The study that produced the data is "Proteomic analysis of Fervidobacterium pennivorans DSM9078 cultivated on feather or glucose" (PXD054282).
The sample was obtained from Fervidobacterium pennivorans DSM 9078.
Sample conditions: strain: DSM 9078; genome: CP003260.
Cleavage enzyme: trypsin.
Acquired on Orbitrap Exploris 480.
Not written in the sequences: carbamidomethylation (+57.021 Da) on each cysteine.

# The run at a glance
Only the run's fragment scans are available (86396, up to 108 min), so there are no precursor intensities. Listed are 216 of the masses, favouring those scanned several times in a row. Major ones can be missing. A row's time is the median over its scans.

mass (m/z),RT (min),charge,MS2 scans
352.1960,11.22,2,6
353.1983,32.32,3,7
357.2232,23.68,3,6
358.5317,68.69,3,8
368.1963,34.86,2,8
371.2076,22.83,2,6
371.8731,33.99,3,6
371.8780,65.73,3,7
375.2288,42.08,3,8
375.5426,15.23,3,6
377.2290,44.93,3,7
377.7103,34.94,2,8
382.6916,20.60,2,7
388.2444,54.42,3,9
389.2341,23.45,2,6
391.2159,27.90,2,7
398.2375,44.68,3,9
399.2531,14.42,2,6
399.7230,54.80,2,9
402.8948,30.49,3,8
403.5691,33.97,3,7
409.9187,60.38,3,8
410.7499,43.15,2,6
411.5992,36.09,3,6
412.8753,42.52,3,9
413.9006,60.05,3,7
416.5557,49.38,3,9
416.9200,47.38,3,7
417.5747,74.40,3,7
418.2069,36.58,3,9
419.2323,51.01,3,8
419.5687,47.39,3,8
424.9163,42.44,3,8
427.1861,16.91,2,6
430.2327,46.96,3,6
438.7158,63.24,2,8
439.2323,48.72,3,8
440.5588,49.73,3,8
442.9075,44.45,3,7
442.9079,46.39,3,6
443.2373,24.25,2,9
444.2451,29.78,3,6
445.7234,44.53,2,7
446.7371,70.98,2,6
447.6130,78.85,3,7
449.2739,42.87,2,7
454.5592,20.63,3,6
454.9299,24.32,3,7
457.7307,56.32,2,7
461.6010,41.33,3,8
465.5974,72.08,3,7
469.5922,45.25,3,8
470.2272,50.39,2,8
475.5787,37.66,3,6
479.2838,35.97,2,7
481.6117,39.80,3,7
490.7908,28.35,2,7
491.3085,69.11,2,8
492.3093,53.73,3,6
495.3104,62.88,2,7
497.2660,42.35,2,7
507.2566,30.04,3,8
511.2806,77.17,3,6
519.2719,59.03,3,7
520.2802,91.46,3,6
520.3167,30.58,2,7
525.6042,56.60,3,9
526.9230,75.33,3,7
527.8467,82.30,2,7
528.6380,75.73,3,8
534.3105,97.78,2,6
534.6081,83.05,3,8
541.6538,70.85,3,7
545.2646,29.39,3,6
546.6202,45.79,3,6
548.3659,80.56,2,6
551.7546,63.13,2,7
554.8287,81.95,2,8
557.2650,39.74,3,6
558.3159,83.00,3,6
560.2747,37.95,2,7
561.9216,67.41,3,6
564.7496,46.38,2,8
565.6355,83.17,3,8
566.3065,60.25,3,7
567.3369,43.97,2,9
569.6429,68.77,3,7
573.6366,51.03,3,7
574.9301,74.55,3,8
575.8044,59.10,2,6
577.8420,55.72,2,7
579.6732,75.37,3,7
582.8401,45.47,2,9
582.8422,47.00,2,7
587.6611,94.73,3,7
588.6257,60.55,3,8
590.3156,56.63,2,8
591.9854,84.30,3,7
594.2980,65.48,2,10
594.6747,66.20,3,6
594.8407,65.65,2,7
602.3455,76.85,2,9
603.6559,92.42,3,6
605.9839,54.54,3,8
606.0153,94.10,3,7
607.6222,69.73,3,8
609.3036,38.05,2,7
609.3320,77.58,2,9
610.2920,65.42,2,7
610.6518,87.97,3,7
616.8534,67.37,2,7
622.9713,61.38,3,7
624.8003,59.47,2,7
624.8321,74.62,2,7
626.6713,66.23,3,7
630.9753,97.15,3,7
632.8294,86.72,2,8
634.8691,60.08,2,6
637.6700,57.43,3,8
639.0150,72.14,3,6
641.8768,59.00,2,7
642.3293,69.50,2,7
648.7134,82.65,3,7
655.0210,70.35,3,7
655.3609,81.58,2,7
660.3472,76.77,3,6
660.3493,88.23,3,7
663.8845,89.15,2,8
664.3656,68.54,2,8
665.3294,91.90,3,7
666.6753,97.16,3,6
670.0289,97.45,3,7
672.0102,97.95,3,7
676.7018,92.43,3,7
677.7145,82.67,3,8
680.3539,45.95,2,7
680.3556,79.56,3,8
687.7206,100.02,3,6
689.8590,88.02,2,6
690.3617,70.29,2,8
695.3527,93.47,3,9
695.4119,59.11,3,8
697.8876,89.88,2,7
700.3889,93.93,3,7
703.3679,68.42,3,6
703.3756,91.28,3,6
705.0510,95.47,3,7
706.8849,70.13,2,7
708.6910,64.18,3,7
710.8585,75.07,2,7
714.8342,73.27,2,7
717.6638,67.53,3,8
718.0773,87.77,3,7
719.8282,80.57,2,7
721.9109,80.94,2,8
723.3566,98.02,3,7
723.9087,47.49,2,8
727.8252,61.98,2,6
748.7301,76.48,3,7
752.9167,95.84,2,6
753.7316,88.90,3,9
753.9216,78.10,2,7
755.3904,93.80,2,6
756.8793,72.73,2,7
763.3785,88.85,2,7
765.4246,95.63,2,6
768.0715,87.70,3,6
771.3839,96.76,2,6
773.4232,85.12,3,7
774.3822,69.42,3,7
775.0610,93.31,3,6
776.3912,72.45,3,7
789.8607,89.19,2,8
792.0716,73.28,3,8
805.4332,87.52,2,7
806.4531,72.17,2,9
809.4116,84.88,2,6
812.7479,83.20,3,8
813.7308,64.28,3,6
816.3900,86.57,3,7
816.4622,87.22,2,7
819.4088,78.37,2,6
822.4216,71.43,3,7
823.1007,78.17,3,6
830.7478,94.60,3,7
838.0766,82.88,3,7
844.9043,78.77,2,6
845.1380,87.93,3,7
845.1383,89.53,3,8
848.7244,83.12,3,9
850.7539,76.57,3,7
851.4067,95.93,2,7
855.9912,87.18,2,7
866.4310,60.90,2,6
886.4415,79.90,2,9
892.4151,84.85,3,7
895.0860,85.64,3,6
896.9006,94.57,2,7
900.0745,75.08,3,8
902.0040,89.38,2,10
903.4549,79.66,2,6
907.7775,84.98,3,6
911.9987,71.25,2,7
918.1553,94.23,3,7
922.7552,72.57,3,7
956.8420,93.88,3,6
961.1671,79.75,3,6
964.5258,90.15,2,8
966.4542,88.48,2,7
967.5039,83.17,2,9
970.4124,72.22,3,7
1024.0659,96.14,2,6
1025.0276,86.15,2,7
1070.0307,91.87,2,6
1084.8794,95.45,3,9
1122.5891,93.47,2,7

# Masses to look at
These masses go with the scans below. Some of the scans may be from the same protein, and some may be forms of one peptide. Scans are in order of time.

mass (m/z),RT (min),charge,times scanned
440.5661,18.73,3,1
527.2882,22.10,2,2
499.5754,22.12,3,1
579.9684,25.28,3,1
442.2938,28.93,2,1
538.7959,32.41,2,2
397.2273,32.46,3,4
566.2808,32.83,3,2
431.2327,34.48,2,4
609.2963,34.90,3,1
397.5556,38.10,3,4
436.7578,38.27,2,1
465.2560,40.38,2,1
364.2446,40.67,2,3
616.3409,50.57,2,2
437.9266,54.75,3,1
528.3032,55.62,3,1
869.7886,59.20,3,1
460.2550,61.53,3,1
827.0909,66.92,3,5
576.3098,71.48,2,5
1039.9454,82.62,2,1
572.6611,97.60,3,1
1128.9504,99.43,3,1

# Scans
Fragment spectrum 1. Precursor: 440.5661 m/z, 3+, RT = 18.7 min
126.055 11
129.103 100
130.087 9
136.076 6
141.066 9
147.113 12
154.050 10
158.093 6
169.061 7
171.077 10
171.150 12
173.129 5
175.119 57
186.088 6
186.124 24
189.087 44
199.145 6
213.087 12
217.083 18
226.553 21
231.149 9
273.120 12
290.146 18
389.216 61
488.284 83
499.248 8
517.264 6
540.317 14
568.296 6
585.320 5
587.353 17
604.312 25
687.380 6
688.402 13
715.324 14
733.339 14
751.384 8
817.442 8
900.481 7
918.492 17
Best candidate: SEGKTETVVVDR (confidence 0.99)
Protein: Dihydrolipoyl dehydrogenase (Ferpe_0825, H9UBP8)
Peaks accounted for: 175.119 -> y1, 290.146 -> y2, 389.216 -> y3, 488.284 -> y4, 587.353 -> y5, 688.402 -> y6, 817.442 -> y7, 918.492 -> y8, 217.083 -> b2, 733.339 -> b7, 158.093 -> y1-NH3, 273.120 -> y2-NH3, 900.481 -> y8-H2O, 715.324 -> b7-H2O, 189.087 -> a2, 171.150 -> internal VV-CO, 186.124 -> internal GK, 199.145 -> internal VV

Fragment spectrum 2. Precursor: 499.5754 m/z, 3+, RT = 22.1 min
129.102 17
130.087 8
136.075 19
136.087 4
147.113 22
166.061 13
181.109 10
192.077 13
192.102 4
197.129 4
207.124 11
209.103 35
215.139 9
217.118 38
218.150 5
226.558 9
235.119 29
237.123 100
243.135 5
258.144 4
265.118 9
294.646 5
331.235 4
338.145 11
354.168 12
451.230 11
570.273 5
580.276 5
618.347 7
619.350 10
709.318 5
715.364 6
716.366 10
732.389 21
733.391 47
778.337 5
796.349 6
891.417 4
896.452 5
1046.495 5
Best candidate: AHELEESIHPHPT (confidence 0.99)
Protein: Dihydrolipoyl dehydrogenase (Ferpe_0825, H9UBP8)
Peaks accounted for: 217.118 -> y2, 294.646 -> y5++, 209.103 -> b2, 338.145 -> b3, 451.230 -> b4, 580.276 -> b5, 709.318 -> b6, 796.349 -> b7, 1046.495 -> b9, 570.273 -> y5-H2O, 778.337 -> b7-H2O, 891.417 -> b8-H2O, 181.109 -> a2

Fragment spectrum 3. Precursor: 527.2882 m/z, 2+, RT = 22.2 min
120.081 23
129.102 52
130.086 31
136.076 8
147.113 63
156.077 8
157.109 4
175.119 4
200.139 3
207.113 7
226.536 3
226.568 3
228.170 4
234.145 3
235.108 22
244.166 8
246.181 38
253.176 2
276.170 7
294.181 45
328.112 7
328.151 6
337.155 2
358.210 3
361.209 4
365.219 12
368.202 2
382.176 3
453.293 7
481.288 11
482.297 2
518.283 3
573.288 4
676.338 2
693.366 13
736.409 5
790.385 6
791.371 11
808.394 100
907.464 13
Best candidate: RPNIPDDVK (confidence 0.99)
Protein: Dihydrolipoyl dehydrogenase (Ferpe_0825, H9UBP8)
Peaks accounted for: 147.113 -> y1, 246.181 -> y2, 361.209 -> y3, 573.288 -> y5, 368.202 -> b3, 481.288 -> b4, 693.366 -> b6, 808.394 -> b7, 907.464 -> b8, 129.102 -> y1-H2O, 130.086 -> y1-NH3, 228.170 -> y2-H2O, 676.338 -> b6-NH3, 790.385 -> b7-H2O, 791.371 -> b7-NH3, 453.293 -> a4, 518.283 -> prec-H2O++, 328.112 -> internal PDD

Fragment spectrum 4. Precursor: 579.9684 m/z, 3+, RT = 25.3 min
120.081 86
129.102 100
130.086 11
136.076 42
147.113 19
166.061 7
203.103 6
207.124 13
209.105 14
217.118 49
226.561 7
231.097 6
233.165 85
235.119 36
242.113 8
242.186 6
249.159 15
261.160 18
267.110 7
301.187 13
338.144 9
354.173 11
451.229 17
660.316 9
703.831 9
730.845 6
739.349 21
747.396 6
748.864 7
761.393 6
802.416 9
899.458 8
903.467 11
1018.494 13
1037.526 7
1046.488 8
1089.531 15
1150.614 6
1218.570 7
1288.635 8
Best candidate: LKAHELEESIHPHPT (confidence 0.99)
Protein: Dihydrolipoyl dehydrogenase (Ferpe_0825, H9UBP8)
Peaks accounted for: 217.118 -> y2, 354.173 -> y3, 451.229 -> y4, 1046.488 -> y9, 748.864 -> y13++, 242.186 -> b2, 1037.526 -> b9, 1150.614 -> b10, 761.393 -> b13++

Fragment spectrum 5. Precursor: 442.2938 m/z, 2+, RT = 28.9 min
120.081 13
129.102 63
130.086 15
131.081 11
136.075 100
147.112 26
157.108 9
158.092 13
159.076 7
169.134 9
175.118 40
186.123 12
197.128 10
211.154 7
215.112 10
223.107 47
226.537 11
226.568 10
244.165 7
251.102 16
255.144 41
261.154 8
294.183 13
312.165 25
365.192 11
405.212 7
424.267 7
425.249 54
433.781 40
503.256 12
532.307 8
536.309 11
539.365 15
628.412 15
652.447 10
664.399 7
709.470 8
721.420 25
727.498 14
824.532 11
Best candidate: RVLVAIGR (confidence 0.98)
Protein: Dihydrolipoyl dehydrogenase (Ferpe_0825, H9UBP8)
Peaks accounted for: 175.118 -> y1, 628.412 -> y6, 539.365 -> b5, 652.447 -> b6, 709.470 -> b7, 157.108 -> y1-H2O, 158.092 -> y1-NH3, 215.112 -> y2-NH3, 433.781 -> prec-NH3++

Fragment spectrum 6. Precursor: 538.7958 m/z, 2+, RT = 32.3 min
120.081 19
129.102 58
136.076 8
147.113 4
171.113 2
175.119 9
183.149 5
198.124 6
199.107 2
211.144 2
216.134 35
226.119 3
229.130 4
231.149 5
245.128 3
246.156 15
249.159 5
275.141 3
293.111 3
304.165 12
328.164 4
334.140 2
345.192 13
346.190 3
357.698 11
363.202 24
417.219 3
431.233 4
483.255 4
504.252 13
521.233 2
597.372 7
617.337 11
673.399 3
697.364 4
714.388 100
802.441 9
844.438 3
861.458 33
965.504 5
Best candidate: SKFPLSANGR (confidence 0.99)
Protein: Dihydrolipoyl dehydrogenase (Ferpe_0825, H9UBP8)
Peaks accounted for: 175.119 -> y1, 417.219 -> y4, 504.252 -> y5, 617.337 -> y6, 714.388 -> y7, 357.698 -> y7++, 861.458 -> y8, 431.233 -> y8++, 216.134 -> b2, 363.202 -> b3, 697.364 -> y7-NH3, 844.438 -> y8-NH3, 198.124 -> b2-H2O, 199.107 -> b2-NH3, 345.192 -> b3-H2O, 183.149 -> internal PL-CO, 211.144 -> internal PL, 245.128 -> internal FP, 483.255 -> internal PLSAN, 120.081 -> imm(F)

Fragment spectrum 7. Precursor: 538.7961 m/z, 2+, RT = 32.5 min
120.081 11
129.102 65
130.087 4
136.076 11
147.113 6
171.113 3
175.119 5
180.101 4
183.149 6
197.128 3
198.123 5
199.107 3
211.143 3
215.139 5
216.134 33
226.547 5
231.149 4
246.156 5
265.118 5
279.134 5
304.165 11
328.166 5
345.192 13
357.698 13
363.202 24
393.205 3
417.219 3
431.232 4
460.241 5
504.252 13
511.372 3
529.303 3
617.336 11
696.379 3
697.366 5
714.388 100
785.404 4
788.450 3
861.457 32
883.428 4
The same precursor as scan 6 and at about the same time. Shared peaks include that scan's y1, y4, y5, y6, y7, y7++, y8 and y8++.
Best candidate: SKFPLSANGR (confidence 0.99)
Protein: Dihydrolipoyl dehydrogenase (Ferpe_0825, H9UBP8)
Peaks accounted for: 175.119 -> y1, 417.219 -> y4, 504.252 -> y5, 617.336 -> y6, 714.388 -> y7, 357.698 -> y7++, 861.457 -> y8, 431.232 -> y8++, 216.134 -> b2, 363.202 -> b3, 696.379 -> y7-H2O, 697.366 -> y7-NH3, 198.123 -> b2-H2O, 199.107 -> b2-NH3, 345.192 -> b3-H2O, 183.149 -> internal PL-CO, 211.143 -> internal PL, 120.081 -> imm(F)

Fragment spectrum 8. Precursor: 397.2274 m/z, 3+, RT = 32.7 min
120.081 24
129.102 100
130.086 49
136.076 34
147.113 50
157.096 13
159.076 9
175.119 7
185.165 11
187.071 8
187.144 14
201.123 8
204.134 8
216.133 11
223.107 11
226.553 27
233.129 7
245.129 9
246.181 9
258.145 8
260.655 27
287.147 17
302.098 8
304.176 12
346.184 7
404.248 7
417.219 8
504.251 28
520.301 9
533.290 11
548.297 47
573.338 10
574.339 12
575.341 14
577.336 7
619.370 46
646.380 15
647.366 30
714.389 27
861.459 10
Relative to scan 7, this peptide measures about 113.08 Da heavier. Shared peaks include that scan's y1, y4, y5, y7 and y8.
Best candidate: ISKFPLSANGR (confidence 0.99)
Protein: Dihydrolipoyl dehydrogenase (Ferpe_0825, H9UBP8)
Peaks accounted for: 175.119 -> y1, 346.184 -> y3, 417.219 -> y4, 504.251 -> y5, 714.389 -> y7, 861.459 -> y8, 201.123 -> b2, 573.338 -> b5, 120.081 -> imm(F)

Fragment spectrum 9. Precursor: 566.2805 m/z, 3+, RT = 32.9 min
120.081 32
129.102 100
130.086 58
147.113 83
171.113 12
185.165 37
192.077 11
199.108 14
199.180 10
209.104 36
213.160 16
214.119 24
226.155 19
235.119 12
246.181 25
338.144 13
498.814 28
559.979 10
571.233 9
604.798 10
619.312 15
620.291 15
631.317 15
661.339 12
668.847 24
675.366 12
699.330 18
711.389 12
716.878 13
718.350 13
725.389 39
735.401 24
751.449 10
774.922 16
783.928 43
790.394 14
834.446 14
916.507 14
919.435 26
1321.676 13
Best candidate: none found

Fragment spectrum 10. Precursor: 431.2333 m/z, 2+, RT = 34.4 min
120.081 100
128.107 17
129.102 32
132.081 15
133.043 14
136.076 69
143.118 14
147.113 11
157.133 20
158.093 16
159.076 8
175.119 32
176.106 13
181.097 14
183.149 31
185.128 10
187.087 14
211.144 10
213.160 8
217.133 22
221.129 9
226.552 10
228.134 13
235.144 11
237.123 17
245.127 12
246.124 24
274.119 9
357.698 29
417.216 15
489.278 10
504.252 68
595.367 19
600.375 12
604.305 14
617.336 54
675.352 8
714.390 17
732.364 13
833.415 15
Against scan 6, this peptide measures about 215.12 Da lighter. Recurring here: that scan's y1, y4, y5, y6, y7 and y7++.
Best candidate: FPLSANGR (confidence 0.99)
Protein: Dihydrolipoyl dehydrogenase (Ferpe_0825, H9UBP8)
Peaks accounted for: 175.119 -> y1, 417.216 -> y4, 504.252 -> y5, 617.336 -> y6, 714.390 -> y7, 357.698 -> y7++, 245.127 -> b2, 158.093 -> y1-NH3, 217.133 -> a2, 159.076 -> internal SA, 183.149 -> internal PL-CO, 211.144 -> internal PL, 120.081 -> imm(F)

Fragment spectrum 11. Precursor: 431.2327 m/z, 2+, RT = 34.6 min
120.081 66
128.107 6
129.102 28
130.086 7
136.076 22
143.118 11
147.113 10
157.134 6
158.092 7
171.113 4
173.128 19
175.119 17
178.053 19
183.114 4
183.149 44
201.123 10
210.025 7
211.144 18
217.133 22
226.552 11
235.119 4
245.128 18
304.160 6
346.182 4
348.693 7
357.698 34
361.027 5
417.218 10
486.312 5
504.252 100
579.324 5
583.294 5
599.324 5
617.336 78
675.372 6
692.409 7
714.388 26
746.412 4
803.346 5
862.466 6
The same precursor as scan 10 and at about the same time. Recurring here: that scan's b2, y1, y4, y5, y6, y7 and y7++.
Best candidate: FPLSANGR (confidence 0.99)
Protein: Dihydrolipoyl dehydrogenase (Ferpe_0825, H9UBP8)
Peaks accounted for: 175.119 -> y1, 346.182 -> y3, 417.218 -> y4, 504.252 -> y5, 617.336 -> y6, 714.388 -> y7, 357.698 -> y7++, 245.128 -> b2, 158.092 -> y1-NH3, 599.324 -> y6-H2O, 348.693 -> y7-H2O++, 217.133 -> a2, 173.128 -> internal LS-CO, 183.114 -> internal LS-H2O, 183.149 -> internal PL-CO, 201.123 -> internal LS, 211.144 -> internal PL, 120.081 -> imm(F)

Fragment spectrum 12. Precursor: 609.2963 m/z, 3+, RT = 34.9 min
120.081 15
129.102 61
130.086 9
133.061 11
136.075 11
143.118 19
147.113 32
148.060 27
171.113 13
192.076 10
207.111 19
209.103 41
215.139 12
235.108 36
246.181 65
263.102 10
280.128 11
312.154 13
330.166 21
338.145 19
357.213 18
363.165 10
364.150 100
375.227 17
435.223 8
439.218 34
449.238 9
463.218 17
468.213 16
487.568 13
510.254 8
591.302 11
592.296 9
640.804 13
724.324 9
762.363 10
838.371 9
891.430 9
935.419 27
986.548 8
Best candidate: AHELEESIHPHPTLSE (confidence 0.65)
Protein: Dihydrolipoyl dehydrogenase (Ferpe_0825, H9UBP8), if the peptide is right
Peaks accounted for: 148.060 -> y1, 209.103 -> b2, 338.145 -> b3, 640.804 -> b11++, 330.166 -> y3-H2O, 762.363 -> y7-H2O, 891.430 -> b8-H2O

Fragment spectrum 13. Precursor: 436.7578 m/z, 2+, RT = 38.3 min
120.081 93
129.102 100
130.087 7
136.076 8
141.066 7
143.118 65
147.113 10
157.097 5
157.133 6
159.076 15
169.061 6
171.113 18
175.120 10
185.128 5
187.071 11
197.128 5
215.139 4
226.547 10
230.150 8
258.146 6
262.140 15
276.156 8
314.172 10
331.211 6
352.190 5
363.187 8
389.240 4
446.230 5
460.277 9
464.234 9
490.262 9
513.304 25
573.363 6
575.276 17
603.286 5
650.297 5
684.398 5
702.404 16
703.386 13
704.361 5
Best candidate: AVEIAIEK (confidence 0.99)
Protein: Impact N-terminal domain-containing protein (Ferpe_1561, H9UDN5)
Peaks accounted for: 147.113 -> y1, 276.156 -> y2, 389.240 -> y3, 460.277 -> y4, 573.363 -> y5, 702.404 -> y6, 171.113 -> b2, 129.102 -> y1-H2O, 130.087 -> y1-NH3, 258.146 -> y2-H2O, 684.398 -> y6-H2O, 143.118 -> a2, 314.172 -> internal EIA

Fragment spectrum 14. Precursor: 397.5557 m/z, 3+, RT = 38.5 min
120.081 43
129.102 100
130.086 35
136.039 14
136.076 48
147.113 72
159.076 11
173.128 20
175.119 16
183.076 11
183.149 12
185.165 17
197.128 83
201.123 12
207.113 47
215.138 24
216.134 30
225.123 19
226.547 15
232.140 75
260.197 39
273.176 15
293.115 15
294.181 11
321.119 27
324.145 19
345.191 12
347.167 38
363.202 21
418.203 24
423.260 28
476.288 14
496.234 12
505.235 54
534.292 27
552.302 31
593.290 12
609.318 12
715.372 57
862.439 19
Relative to scan 8, this peptide measures about 0.98 Da heavier. Shared peaks include that scan's b2 and y1. Moved by the same mass: that scan's y3 to 347.167, y4 to 418.203, y5 to 505.235, y7 to 715.372, y8 to 862.439.
Best candidate: ISKFPLSAN[Deamidated]GR (confidence 0.99)
Protein: Dihydrolipoyl dehydrogenase (Ferpe_0825, H9UBP8)
Peaks accounted for: 175.119 -> y1, 232.140 -> y2, 347.167 -> y3, 418.203 -> y4, 505.235 -> y5, 715.372 -> y7, 862.439 -> y8, 201.123 -> b2, 476.288 -> b4, 173.128 -> a2, 345.191 -> internal SKF-H2O, 363.202 -> internal SKF, 120.081 -> imm(F)

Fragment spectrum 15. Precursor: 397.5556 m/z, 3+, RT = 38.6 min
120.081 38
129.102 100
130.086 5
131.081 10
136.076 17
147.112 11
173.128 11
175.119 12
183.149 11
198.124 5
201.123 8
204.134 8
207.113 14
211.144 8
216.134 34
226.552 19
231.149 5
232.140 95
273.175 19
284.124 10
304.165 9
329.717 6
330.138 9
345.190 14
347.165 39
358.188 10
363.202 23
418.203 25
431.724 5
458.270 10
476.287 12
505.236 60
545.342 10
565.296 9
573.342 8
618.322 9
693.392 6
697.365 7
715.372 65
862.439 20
Same precursor as scan 14 and at about the same time. The peaks in common include that scan's b4, y1, y2, y3, y4, y5, y7 and y8.
Best candidate: ISKFPLSAN[Deamidated]GR (confidence 0.99)
Protein: Dihydrolipoyl dehydrogenase (Ferpe_0825, H9UBP8)
Peaks accounted for: 175.119 -> y1, 232.140 -> y2, 347.165 -> y3, 418.203 -> y4, 505.236 -> y5, 618.322 -> y6, 715.372 -> y7, 358.188 -> y7++, 862.439 -> y8, 431.724 -> y8++, 201.123 -> b2, 476.287 -> b4, 573.342 -> b5, 330.138 -> y3-NH3, 697.365 -> y7-H2O, 173.128 -> a2, 545.342 -> a5, 183.149 -> internal PL-CO, 198.124 -> internal SK-H2O, 211.144 -> internal PL, 216.134 -> internal SK, 345.190 -> internal SKF-H2O, 363.202 -> internal SKF, 120.081 -> imm(F)

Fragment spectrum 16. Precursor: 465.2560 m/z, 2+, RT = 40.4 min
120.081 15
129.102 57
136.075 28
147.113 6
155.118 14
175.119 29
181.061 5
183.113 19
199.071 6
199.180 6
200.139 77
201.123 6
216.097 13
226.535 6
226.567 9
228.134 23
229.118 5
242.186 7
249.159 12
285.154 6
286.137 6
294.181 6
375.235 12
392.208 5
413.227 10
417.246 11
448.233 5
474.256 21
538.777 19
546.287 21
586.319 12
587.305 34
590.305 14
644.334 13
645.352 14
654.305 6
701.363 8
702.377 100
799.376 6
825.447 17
Best candidate: NLGVEIER (confidence 0.99)
Protein: Dihydrolipoyl dehydrogenase (Ferpe_0825, H9UBP8)
Peaks accounted for: 175.119 -> y1, 417.246 -> y3, 546.287 -> y4, 645.352 -> y5, 702.377 -> y6, 228.134 -> b2, 285.154 -> b3, 200.139 -> a2, 201.123 -> internal VE-CO, 229.118 -> internal VE, 286.137 -> internal GVE

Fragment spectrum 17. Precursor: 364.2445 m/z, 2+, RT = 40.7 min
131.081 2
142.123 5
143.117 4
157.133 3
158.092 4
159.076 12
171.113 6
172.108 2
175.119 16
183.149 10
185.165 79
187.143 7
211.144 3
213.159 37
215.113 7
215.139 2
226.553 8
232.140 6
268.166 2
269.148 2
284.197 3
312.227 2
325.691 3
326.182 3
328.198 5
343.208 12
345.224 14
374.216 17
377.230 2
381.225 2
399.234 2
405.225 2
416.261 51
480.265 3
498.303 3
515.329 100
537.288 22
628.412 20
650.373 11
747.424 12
Best candidate: VLVAIGR (confidence 0.99)
Protein: Dihydrolipoyl dehydrogenase (Ferpe_0825, H9UBP8)
Peaks accounted for: 175.119 -> y1, 232.140 -> y2, 345.224 -> y3, 416.261 -> y4, 515.329 -> y5, 628.412 -> y6, 213.159 -> b2, 312.227 -> b3, 158.092 -> y1-NH3, 215.113 -> y2-NH3, 328.198 -> y3-NH3, 399.234 -> y4-NH3, 498.303 -> y5-NH3, 185.165 -> a2, 143.117 -> internal VA-CO, 171.113 -> internal VA, 284.197 -> internal LVA

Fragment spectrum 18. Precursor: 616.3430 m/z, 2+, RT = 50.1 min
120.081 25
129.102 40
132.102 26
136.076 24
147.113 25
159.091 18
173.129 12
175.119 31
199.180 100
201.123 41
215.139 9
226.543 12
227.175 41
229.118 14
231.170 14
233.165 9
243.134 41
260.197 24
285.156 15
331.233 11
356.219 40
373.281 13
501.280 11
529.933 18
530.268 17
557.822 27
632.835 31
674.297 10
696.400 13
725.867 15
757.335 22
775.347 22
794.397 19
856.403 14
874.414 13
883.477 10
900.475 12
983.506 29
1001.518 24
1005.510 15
Best candidate: IIADKETETVL (confidence 0.70)
Protein: Dihydrolipoyl dehydrogenase (Ferpe_0825, H9UBP8), if the peptide is right
Peaks accounted for: 132.102 -> y1, 231.170 -> y2, 1005.510 -> y9, 227.175 -> b2, 900.475 -> b8, 1001.518 -> b9, 983.506 -> b9-H2O, 199.180 -> a2

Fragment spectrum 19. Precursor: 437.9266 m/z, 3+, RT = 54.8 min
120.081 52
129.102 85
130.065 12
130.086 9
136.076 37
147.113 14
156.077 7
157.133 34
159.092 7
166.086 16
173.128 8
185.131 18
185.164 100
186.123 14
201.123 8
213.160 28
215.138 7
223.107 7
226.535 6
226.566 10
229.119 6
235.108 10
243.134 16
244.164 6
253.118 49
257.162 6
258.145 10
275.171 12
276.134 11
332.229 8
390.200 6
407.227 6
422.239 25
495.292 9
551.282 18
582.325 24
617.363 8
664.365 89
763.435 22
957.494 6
Best candidate: LKIDFLSYGKK (confidence 0.99)
Protein: Impact N-terminal domain-containing protein (Ferpe_1561, H9UDN5)
Peaks accounted for: 147.113 -> y1, 332.229 -> y3, 495.292 -> y4, 582.325 -> y5, 617.363 -> b5, 129.102 -> y1-H2O, 130.086 -> y1-NH3, 120.081 -> imm(F), 136.076 -> imm(Y)

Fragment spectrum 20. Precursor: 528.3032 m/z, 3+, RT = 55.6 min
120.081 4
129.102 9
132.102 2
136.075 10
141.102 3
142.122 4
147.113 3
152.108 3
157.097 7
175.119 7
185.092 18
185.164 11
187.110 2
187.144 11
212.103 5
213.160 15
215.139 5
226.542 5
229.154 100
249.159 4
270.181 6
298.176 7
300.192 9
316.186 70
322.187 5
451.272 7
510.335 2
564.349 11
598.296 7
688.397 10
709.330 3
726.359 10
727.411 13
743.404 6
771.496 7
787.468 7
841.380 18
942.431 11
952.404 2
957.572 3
Best candidate: KKDSLGNIYIYIR (confidence 0.90)
Protein: Redox protein, regulator of disulfide bond formation (Ferpe_0826, H9UBP9)
Peaks accounted for: 175.119 -> y1, 564.349 -> y4, 727.411 -> y5, 129.102 -> b2++, 743.404 -> b7, 136.075 -> imm(Y)
Looks chimeric with: LTDQFEFR, charge 2, m/z 528.26; its peaks: 215.139 -> b2, 322.187 -> y2, 598.296 -> y4, 726.359 -> y5, 841.380 -> y6, 942.431 -> y7

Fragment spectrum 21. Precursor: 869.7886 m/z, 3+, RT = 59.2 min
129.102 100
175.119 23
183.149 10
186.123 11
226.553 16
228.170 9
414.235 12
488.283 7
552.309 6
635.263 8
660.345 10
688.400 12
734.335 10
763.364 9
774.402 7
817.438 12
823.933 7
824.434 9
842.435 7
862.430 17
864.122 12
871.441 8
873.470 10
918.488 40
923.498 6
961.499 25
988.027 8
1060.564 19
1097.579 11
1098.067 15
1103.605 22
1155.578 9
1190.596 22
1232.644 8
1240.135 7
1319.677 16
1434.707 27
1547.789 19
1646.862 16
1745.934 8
Compared with scan 1, this peptide measures about 1287.67 Da heavier. Recurring here: scan 1's y1, y4, y6, y7 and y8.
Best candidate: KVADGYEVVVIDSEGKTETVVVDR (confidence 0.99)
Protein: Dihydrolipoyl dehydrogenase (Ferpe_0825, H9UBP8)
Peaks accounted for: 175.119 -> y1, 488.283 -> y4, 688.400 -> y6, 817.438 -> y7, 918.488 -> y8, 1103.605 -> y10, 552.309 -> y10++, 1232.644 -> y11, 1319.677 -> y12, 660.345 -> y12++, 1434.707 -> y13, 1547.789 -> y14, 774.402 -> y14++, 1646.862 -> y15, 823.933 -> y15++, 1745.934 -> y16, 873.470 -> y16++, 1190.596 -> y22++, 1240.135 -> y23++, 228.170 -> b2, 414.235 -> b4, 763.364 -> b7, 862.430 -> b8, 961.499 -> b9, 1060.564 -> b10, 864.122 -> prec-NH3+++, 186.123 -> internal GK, 824.434 -> y15++ isotope

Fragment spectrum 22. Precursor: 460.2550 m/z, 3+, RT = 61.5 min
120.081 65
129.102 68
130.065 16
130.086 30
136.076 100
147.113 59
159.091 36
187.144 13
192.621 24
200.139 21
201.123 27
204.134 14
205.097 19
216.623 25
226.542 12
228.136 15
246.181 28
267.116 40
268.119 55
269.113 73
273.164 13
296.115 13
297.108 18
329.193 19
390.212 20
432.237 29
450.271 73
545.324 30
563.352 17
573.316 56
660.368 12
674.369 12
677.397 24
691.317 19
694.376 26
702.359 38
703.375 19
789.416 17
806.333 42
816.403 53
Best candidate: ARTMLENIGFVK (confidence 0.99)
Protein: Dihydrolipoyl dehydrogenase (Ferpe_0825, H9UBP8)
Peaks accounted for: 147.113 -> y1, 246.181 -> y2, 450.271 -> y4, 563.352 -> y5, 677.397 -> y6, 329.193 -> b3, 573.316 -> b5, 702.359 -> b6, 816.403 -> b7, 129.102 -> y1-H2O, 130.086 -> y1-NH3, 660.368 -> y6-NH3, 789.416 -> y7-NH3, 545.324 -> a5, 674.369 -> a6, 120.081 -> imm(F)

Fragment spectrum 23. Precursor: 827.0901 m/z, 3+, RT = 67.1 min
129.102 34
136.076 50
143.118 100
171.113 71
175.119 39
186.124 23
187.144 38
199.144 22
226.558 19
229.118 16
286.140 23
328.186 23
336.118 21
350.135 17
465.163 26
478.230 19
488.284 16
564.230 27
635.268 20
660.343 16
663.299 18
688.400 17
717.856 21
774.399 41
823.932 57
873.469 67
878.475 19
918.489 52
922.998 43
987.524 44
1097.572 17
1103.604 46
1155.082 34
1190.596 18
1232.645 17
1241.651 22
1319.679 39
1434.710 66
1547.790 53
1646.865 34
Compared with scan 21, the neutral mass is about 128.10 Da lighter. The peaks in common include that scan's y12++, y13, y14, y14++, y15, y15++, y16++ and y22++. Moved by the same mass: that scan's b4 to 286.140 (b3 here), b7 to 635.268 (b6 here).
Best candidate: VADGYEVVVIDSEGKTETVVVDR (confidence 0.99)
Protein: Dihydrolipoyl dehydrogenase (Ferpe_0825, H9UBP8)
Peaks accounted for: 175.119 -> y1, 488.284 -> y4, 688.400 -> y6, 918.489 -> y8, 1103.604 -> y10, 1232.645 -> y11, 1319.679 -> y12, 660.343 -> y12++, 1434.710 -> y13, 717.856 -> y13++, 1547.790 -> y14, 774.399 -> y14++, 1646.865 -> y15, 823.932 -> y15++, 873.469 -> y16++, 922.998 -> y17++, 987.524 -> y18++, 1097.572 -> y20++, 1155.082 -> y21++, 1190.596 -> y22++, 171.113 -> b2, 286.140 -> b3, 635.268 -> b6, 143.118 -> a2, 186.124 -> internal GK, 199.144 -> internal VV, 229.118 -> internal EV, 328.186 -> internal EVV, 336.118 -> internal DGY, 350.135 -> internal GYE, 465.163 -> internal DGYE, 136.076 -> imm(Y)

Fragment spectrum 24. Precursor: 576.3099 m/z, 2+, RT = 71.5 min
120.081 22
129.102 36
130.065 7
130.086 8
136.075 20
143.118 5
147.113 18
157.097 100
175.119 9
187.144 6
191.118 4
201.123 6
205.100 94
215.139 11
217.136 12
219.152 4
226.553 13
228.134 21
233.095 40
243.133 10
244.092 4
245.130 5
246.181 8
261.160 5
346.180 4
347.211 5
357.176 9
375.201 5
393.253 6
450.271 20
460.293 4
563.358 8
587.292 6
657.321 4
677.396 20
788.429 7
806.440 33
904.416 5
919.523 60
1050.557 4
Against scan 22, the neutral mass is about 227.14 Da lighter. Shared peaks include that scan's y1, y2, y4, y5 and y6. Moved by the same mass: that scan's b5 to 346.180 (b3 here).
Best candidate: TMLENIGFVK (confidence 0.99)
Protein: Dihydrolipoyl dehydrogenase (Ferpe_0825, H9UBP8)
Peaks accounted for: 147.113 -> y1, 246.181 -> y2, 393.253 -> y3, 450.271 -> y4, 563.358 -> y5, 677.396 -> y6, 806.440 -> y7, 919.523 -> y8, 1050.557 -> y9, 233.095 -> b2, 346.180 -> b3, 129.102 -> y1-H2O, 130.086 -> y1-NH3, 788.429 -> y7-H2O, 205.100 -> a2, 215.139 -> internal LE-CO, 217.136 -> internal ML-CO, 228.134 -> internal NI, 243.133 -> internal LE, 244.092 -> internal EN, 245.130 -> internal ML, 357.176 -> internal LEN, 120.081 -> imm(F)

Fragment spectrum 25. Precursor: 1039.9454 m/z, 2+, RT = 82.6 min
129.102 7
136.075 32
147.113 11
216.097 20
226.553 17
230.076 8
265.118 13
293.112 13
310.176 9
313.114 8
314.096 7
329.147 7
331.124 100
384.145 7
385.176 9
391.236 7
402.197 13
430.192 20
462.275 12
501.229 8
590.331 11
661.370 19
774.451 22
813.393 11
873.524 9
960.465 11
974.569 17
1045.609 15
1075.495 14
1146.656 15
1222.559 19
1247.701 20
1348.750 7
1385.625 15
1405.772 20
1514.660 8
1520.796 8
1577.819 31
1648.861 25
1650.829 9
Best candidate: YENGTEYFDFSSTDIYK (confidence 0.99)
Protein: Redox protein, regulator of disulfide bond formation (Ferpe_0826, H9UBP9)
Peaks accounted for: 147.113 -> y1, 310.176 -> y2, 813.393 -> y7, 960.465 -> y8, 1075.495 -> y9, 1222.559 -> y10, 1385.625 -> y11, 1514.660 -> y12, 293.112 -> b2, 129.102 -> y1-H2O, 265.118 -> a2, 136.075 -> imm(Y)

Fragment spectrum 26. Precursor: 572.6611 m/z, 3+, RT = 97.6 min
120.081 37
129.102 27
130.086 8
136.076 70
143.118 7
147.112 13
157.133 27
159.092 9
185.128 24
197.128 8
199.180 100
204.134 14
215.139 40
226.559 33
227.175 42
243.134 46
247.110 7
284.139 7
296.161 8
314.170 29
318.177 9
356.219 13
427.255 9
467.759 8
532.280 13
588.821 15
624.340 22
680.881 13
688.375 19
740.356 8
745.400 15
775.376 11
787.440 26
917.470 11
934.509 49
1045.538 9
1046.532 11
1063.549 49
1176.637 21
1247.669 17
Best candidate: LLELALEFVDRVNGK (confidence 0.99)
Protein: Redox protein, regulator of disulfide bond formation (Ferpe_0826, H9UBP9)
Peaks accounted for: 147.112 -> y1, 204.134 -> y2, 318.177 -> y3, 688.375 -> y6, 787.440 -> y7, 934.509 -> y8, 467.759 -> y8++, 1063.549 -> y9, 532.280 -> y9++, 1176.637 -> y10, 588.821 -> y10++, 1247.669 -> y11, 624.340 -> y11++, 680.881 -> y12++, 745.400 -> y13++, 227.175 -> b2, 356.219 -> b3, 129.102 -> y1-H2O, 130.086 -> y1-NH3, 1045.538 -> y9-H2O, 1046.532 -> y9-NH3, 199.180 -> a2, 157.133 -> internal LA-CO, 185.128 -> internal LA, 215.139 -> internal LE-CO, 243.134 -> internal LE, 296.161 -> internal ELA-H2O, 314.170 -> internal ELA, 427.255 -> internal LELA, 120.081 -> imm(F)

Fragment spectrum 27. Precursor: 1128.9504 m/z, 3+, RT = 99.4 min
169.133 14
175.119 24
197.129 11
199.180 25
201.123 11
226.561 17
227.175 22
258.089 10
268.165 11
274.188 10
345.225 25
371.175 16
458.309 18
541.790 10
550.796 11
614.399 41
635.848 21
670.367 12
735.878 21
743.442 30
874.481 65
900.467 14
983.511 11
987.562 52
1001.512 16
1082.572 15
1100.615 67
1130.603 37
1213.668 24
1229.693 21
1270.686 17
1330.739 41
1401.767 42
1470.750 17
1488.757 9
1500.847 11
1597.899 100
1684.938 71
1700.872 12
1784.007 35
Best candidate: IIADKETETVLGMSIVSPVATELIMEGVIAVR (confidence 0.99)
Protein: Dihydrolipoyl dehydrogenase (Ferpe_0825, H9UBP8)
Peaks accounted for: 175.119 -> y1, 274.188 -> y2, 345.225 -> y3, 458.309 -> y4, 614.399 -> y6, 743.442 -> y7, 874.481 -> y8, 987.562 -> y9, 1229.693 -> y11, 1330.739 -> y12, 1401.767 -> y13, 1500.847 -> y14, 1597.899 -> y15, 1684.938 -> y16, 1784.007 -> y17, 227.175 -> b2, 900.467 -> b8, 1001.512 -> b9, 550.796 -> b10++, 1213.668 -> b11, 1270.686 -> b12, 635.848 -> b12++, 1488.757 -> b14, 983.511 -> b9-H2O, 1082.572 -> b10-H2O, 541.790 -> b10-H2O++, 1470.750 -> b14-H2O, 735.878 -> b14-H2O++, 199.180 -> a2, 169.133 -> internal PV-CO, 197.129 -> internal PV, 201.123 -> internal TV, 268.165 -> internal PVA

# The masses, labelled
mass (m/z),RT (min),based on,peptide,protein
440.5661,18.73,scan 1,SEGKTETVVVDR,Dihydrolipoyl dehydrogenase (H9UBP8)
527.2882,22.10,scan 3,RPNIPDDVK,Dihydrolipoyl dehydrogenase (H9UBP8)
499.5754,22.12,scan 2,AHELEESIHPHPT,Dihydrolipoyl dehydrogenase (H9UBP8)
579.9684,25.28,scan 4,LKAHELEESIHPHPT,Dihydrolipoyl dehydrogenase (H9UBP8)
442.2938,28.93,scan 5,RVLVAIGR,Dihydrolipoyl dehydrogenase (H9UBP8)
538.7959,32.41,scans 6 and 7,SKFPLSANGR,Dihydrolipoyl dehydrogenase (H9UBP8)
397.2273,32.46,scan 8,ISKFPLSANGR,Dihydrolipoyl dehydrogenase (H9UBP8)
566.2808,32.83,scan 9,unknown,-
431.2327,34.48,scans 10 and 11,FPLSANGR,Dihydrolipoyl dehydrogenase (H9UBP8)
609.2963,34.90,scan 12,AHELEESIHPHPTLSE (uncertain),"Dihydrolipoyl dehydrogenase (H9UBP8), if the peptide is right"
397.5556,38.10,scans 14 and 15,ISKFPLSAN[Deamidated]GR,Dihydrolipoyl dehydrogenase (H9UBP8)
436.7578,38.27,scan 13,AVEIAIEK,Impact N-terminal domain-containing protein (H9UDN5)
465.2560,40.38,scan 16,NLGVEIER,Dihydrolipoyl dehydrogenase (H9UBP8)
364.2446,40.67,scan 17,VLVAIGR,Dihydrolipoyl dehydrogenase (H9UBP8)
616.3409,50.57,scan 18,IIADKETETVL (uncertain),"Dihydrolipoyl dehydrogenase (H9UBP8), if the peptide is right"
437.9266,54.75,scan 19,LKIDFLSYGKK,Impact N-terminal domain-containing protein (H9UDN5)
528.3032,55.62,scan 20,KKDSLGNIYIYIR,"Redox protein, regulator of disulfide bond formation (H9UBP9)"
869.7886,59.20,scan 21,KVADGYEVVVIDSEGKTETVVVDR,Dihydrolipoyl dehydrogenase (H9UBP8)
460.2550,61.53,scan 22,ARTMLENIGFVK,Dihydrolipoyl dehydrogenase (H9UBP8)
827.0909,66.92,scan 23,VADGYEVVVIDSEGKTETVVVDR,Dihydrolipoyl dehydrogenase (H9UBP8)
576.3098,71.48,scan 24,TMLENIGFVK,Dihydrolipoyl dehydrogenase (H9UBP8)
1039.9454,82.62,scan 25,YENGTEYFDFSSTDIYK,"Redox protein, regulator of disulfide bond formation (H9UBP9)"
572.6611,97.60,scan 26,LLELALEFVDRVNGK,"Redox protein, regulator of disulfide bond formation (H9UBP9)"
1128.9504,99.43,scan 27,IIADKETETVLGMSIVSPVATELIMEGVIAVR,Dihydrolipoyl dehydrogenase (H9UBP8)

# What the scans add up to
- Scans 1, 2, 3, 4, 5, 6, 7, 8, 10, 11, 14, 15, 16, 17, 21, 22, 23, 24 and 27: 15 peptides of Dihydrolipoyl dehydrogenase (Ferpe_0825, H9UBP8). These scans cover residues 237-284, 365-419 and 422-436 of its 455 residues. Scans 12 and 18 may belong here too.
- Scans 13 and 19: 2 peptides of Impact N-terminal domain-containing protein (Ferpe_1561, H9UDN5). These scans cover residues 121-128 and 146-156 of its 200 residues.
- Scans 20, 25 and 26: 3 peptides of Redox protein, regulator of disulfide bond formation (Ferpe_0826, H9UBP9). These scans cover residues 67-98 and 181-193 of its 201 residues.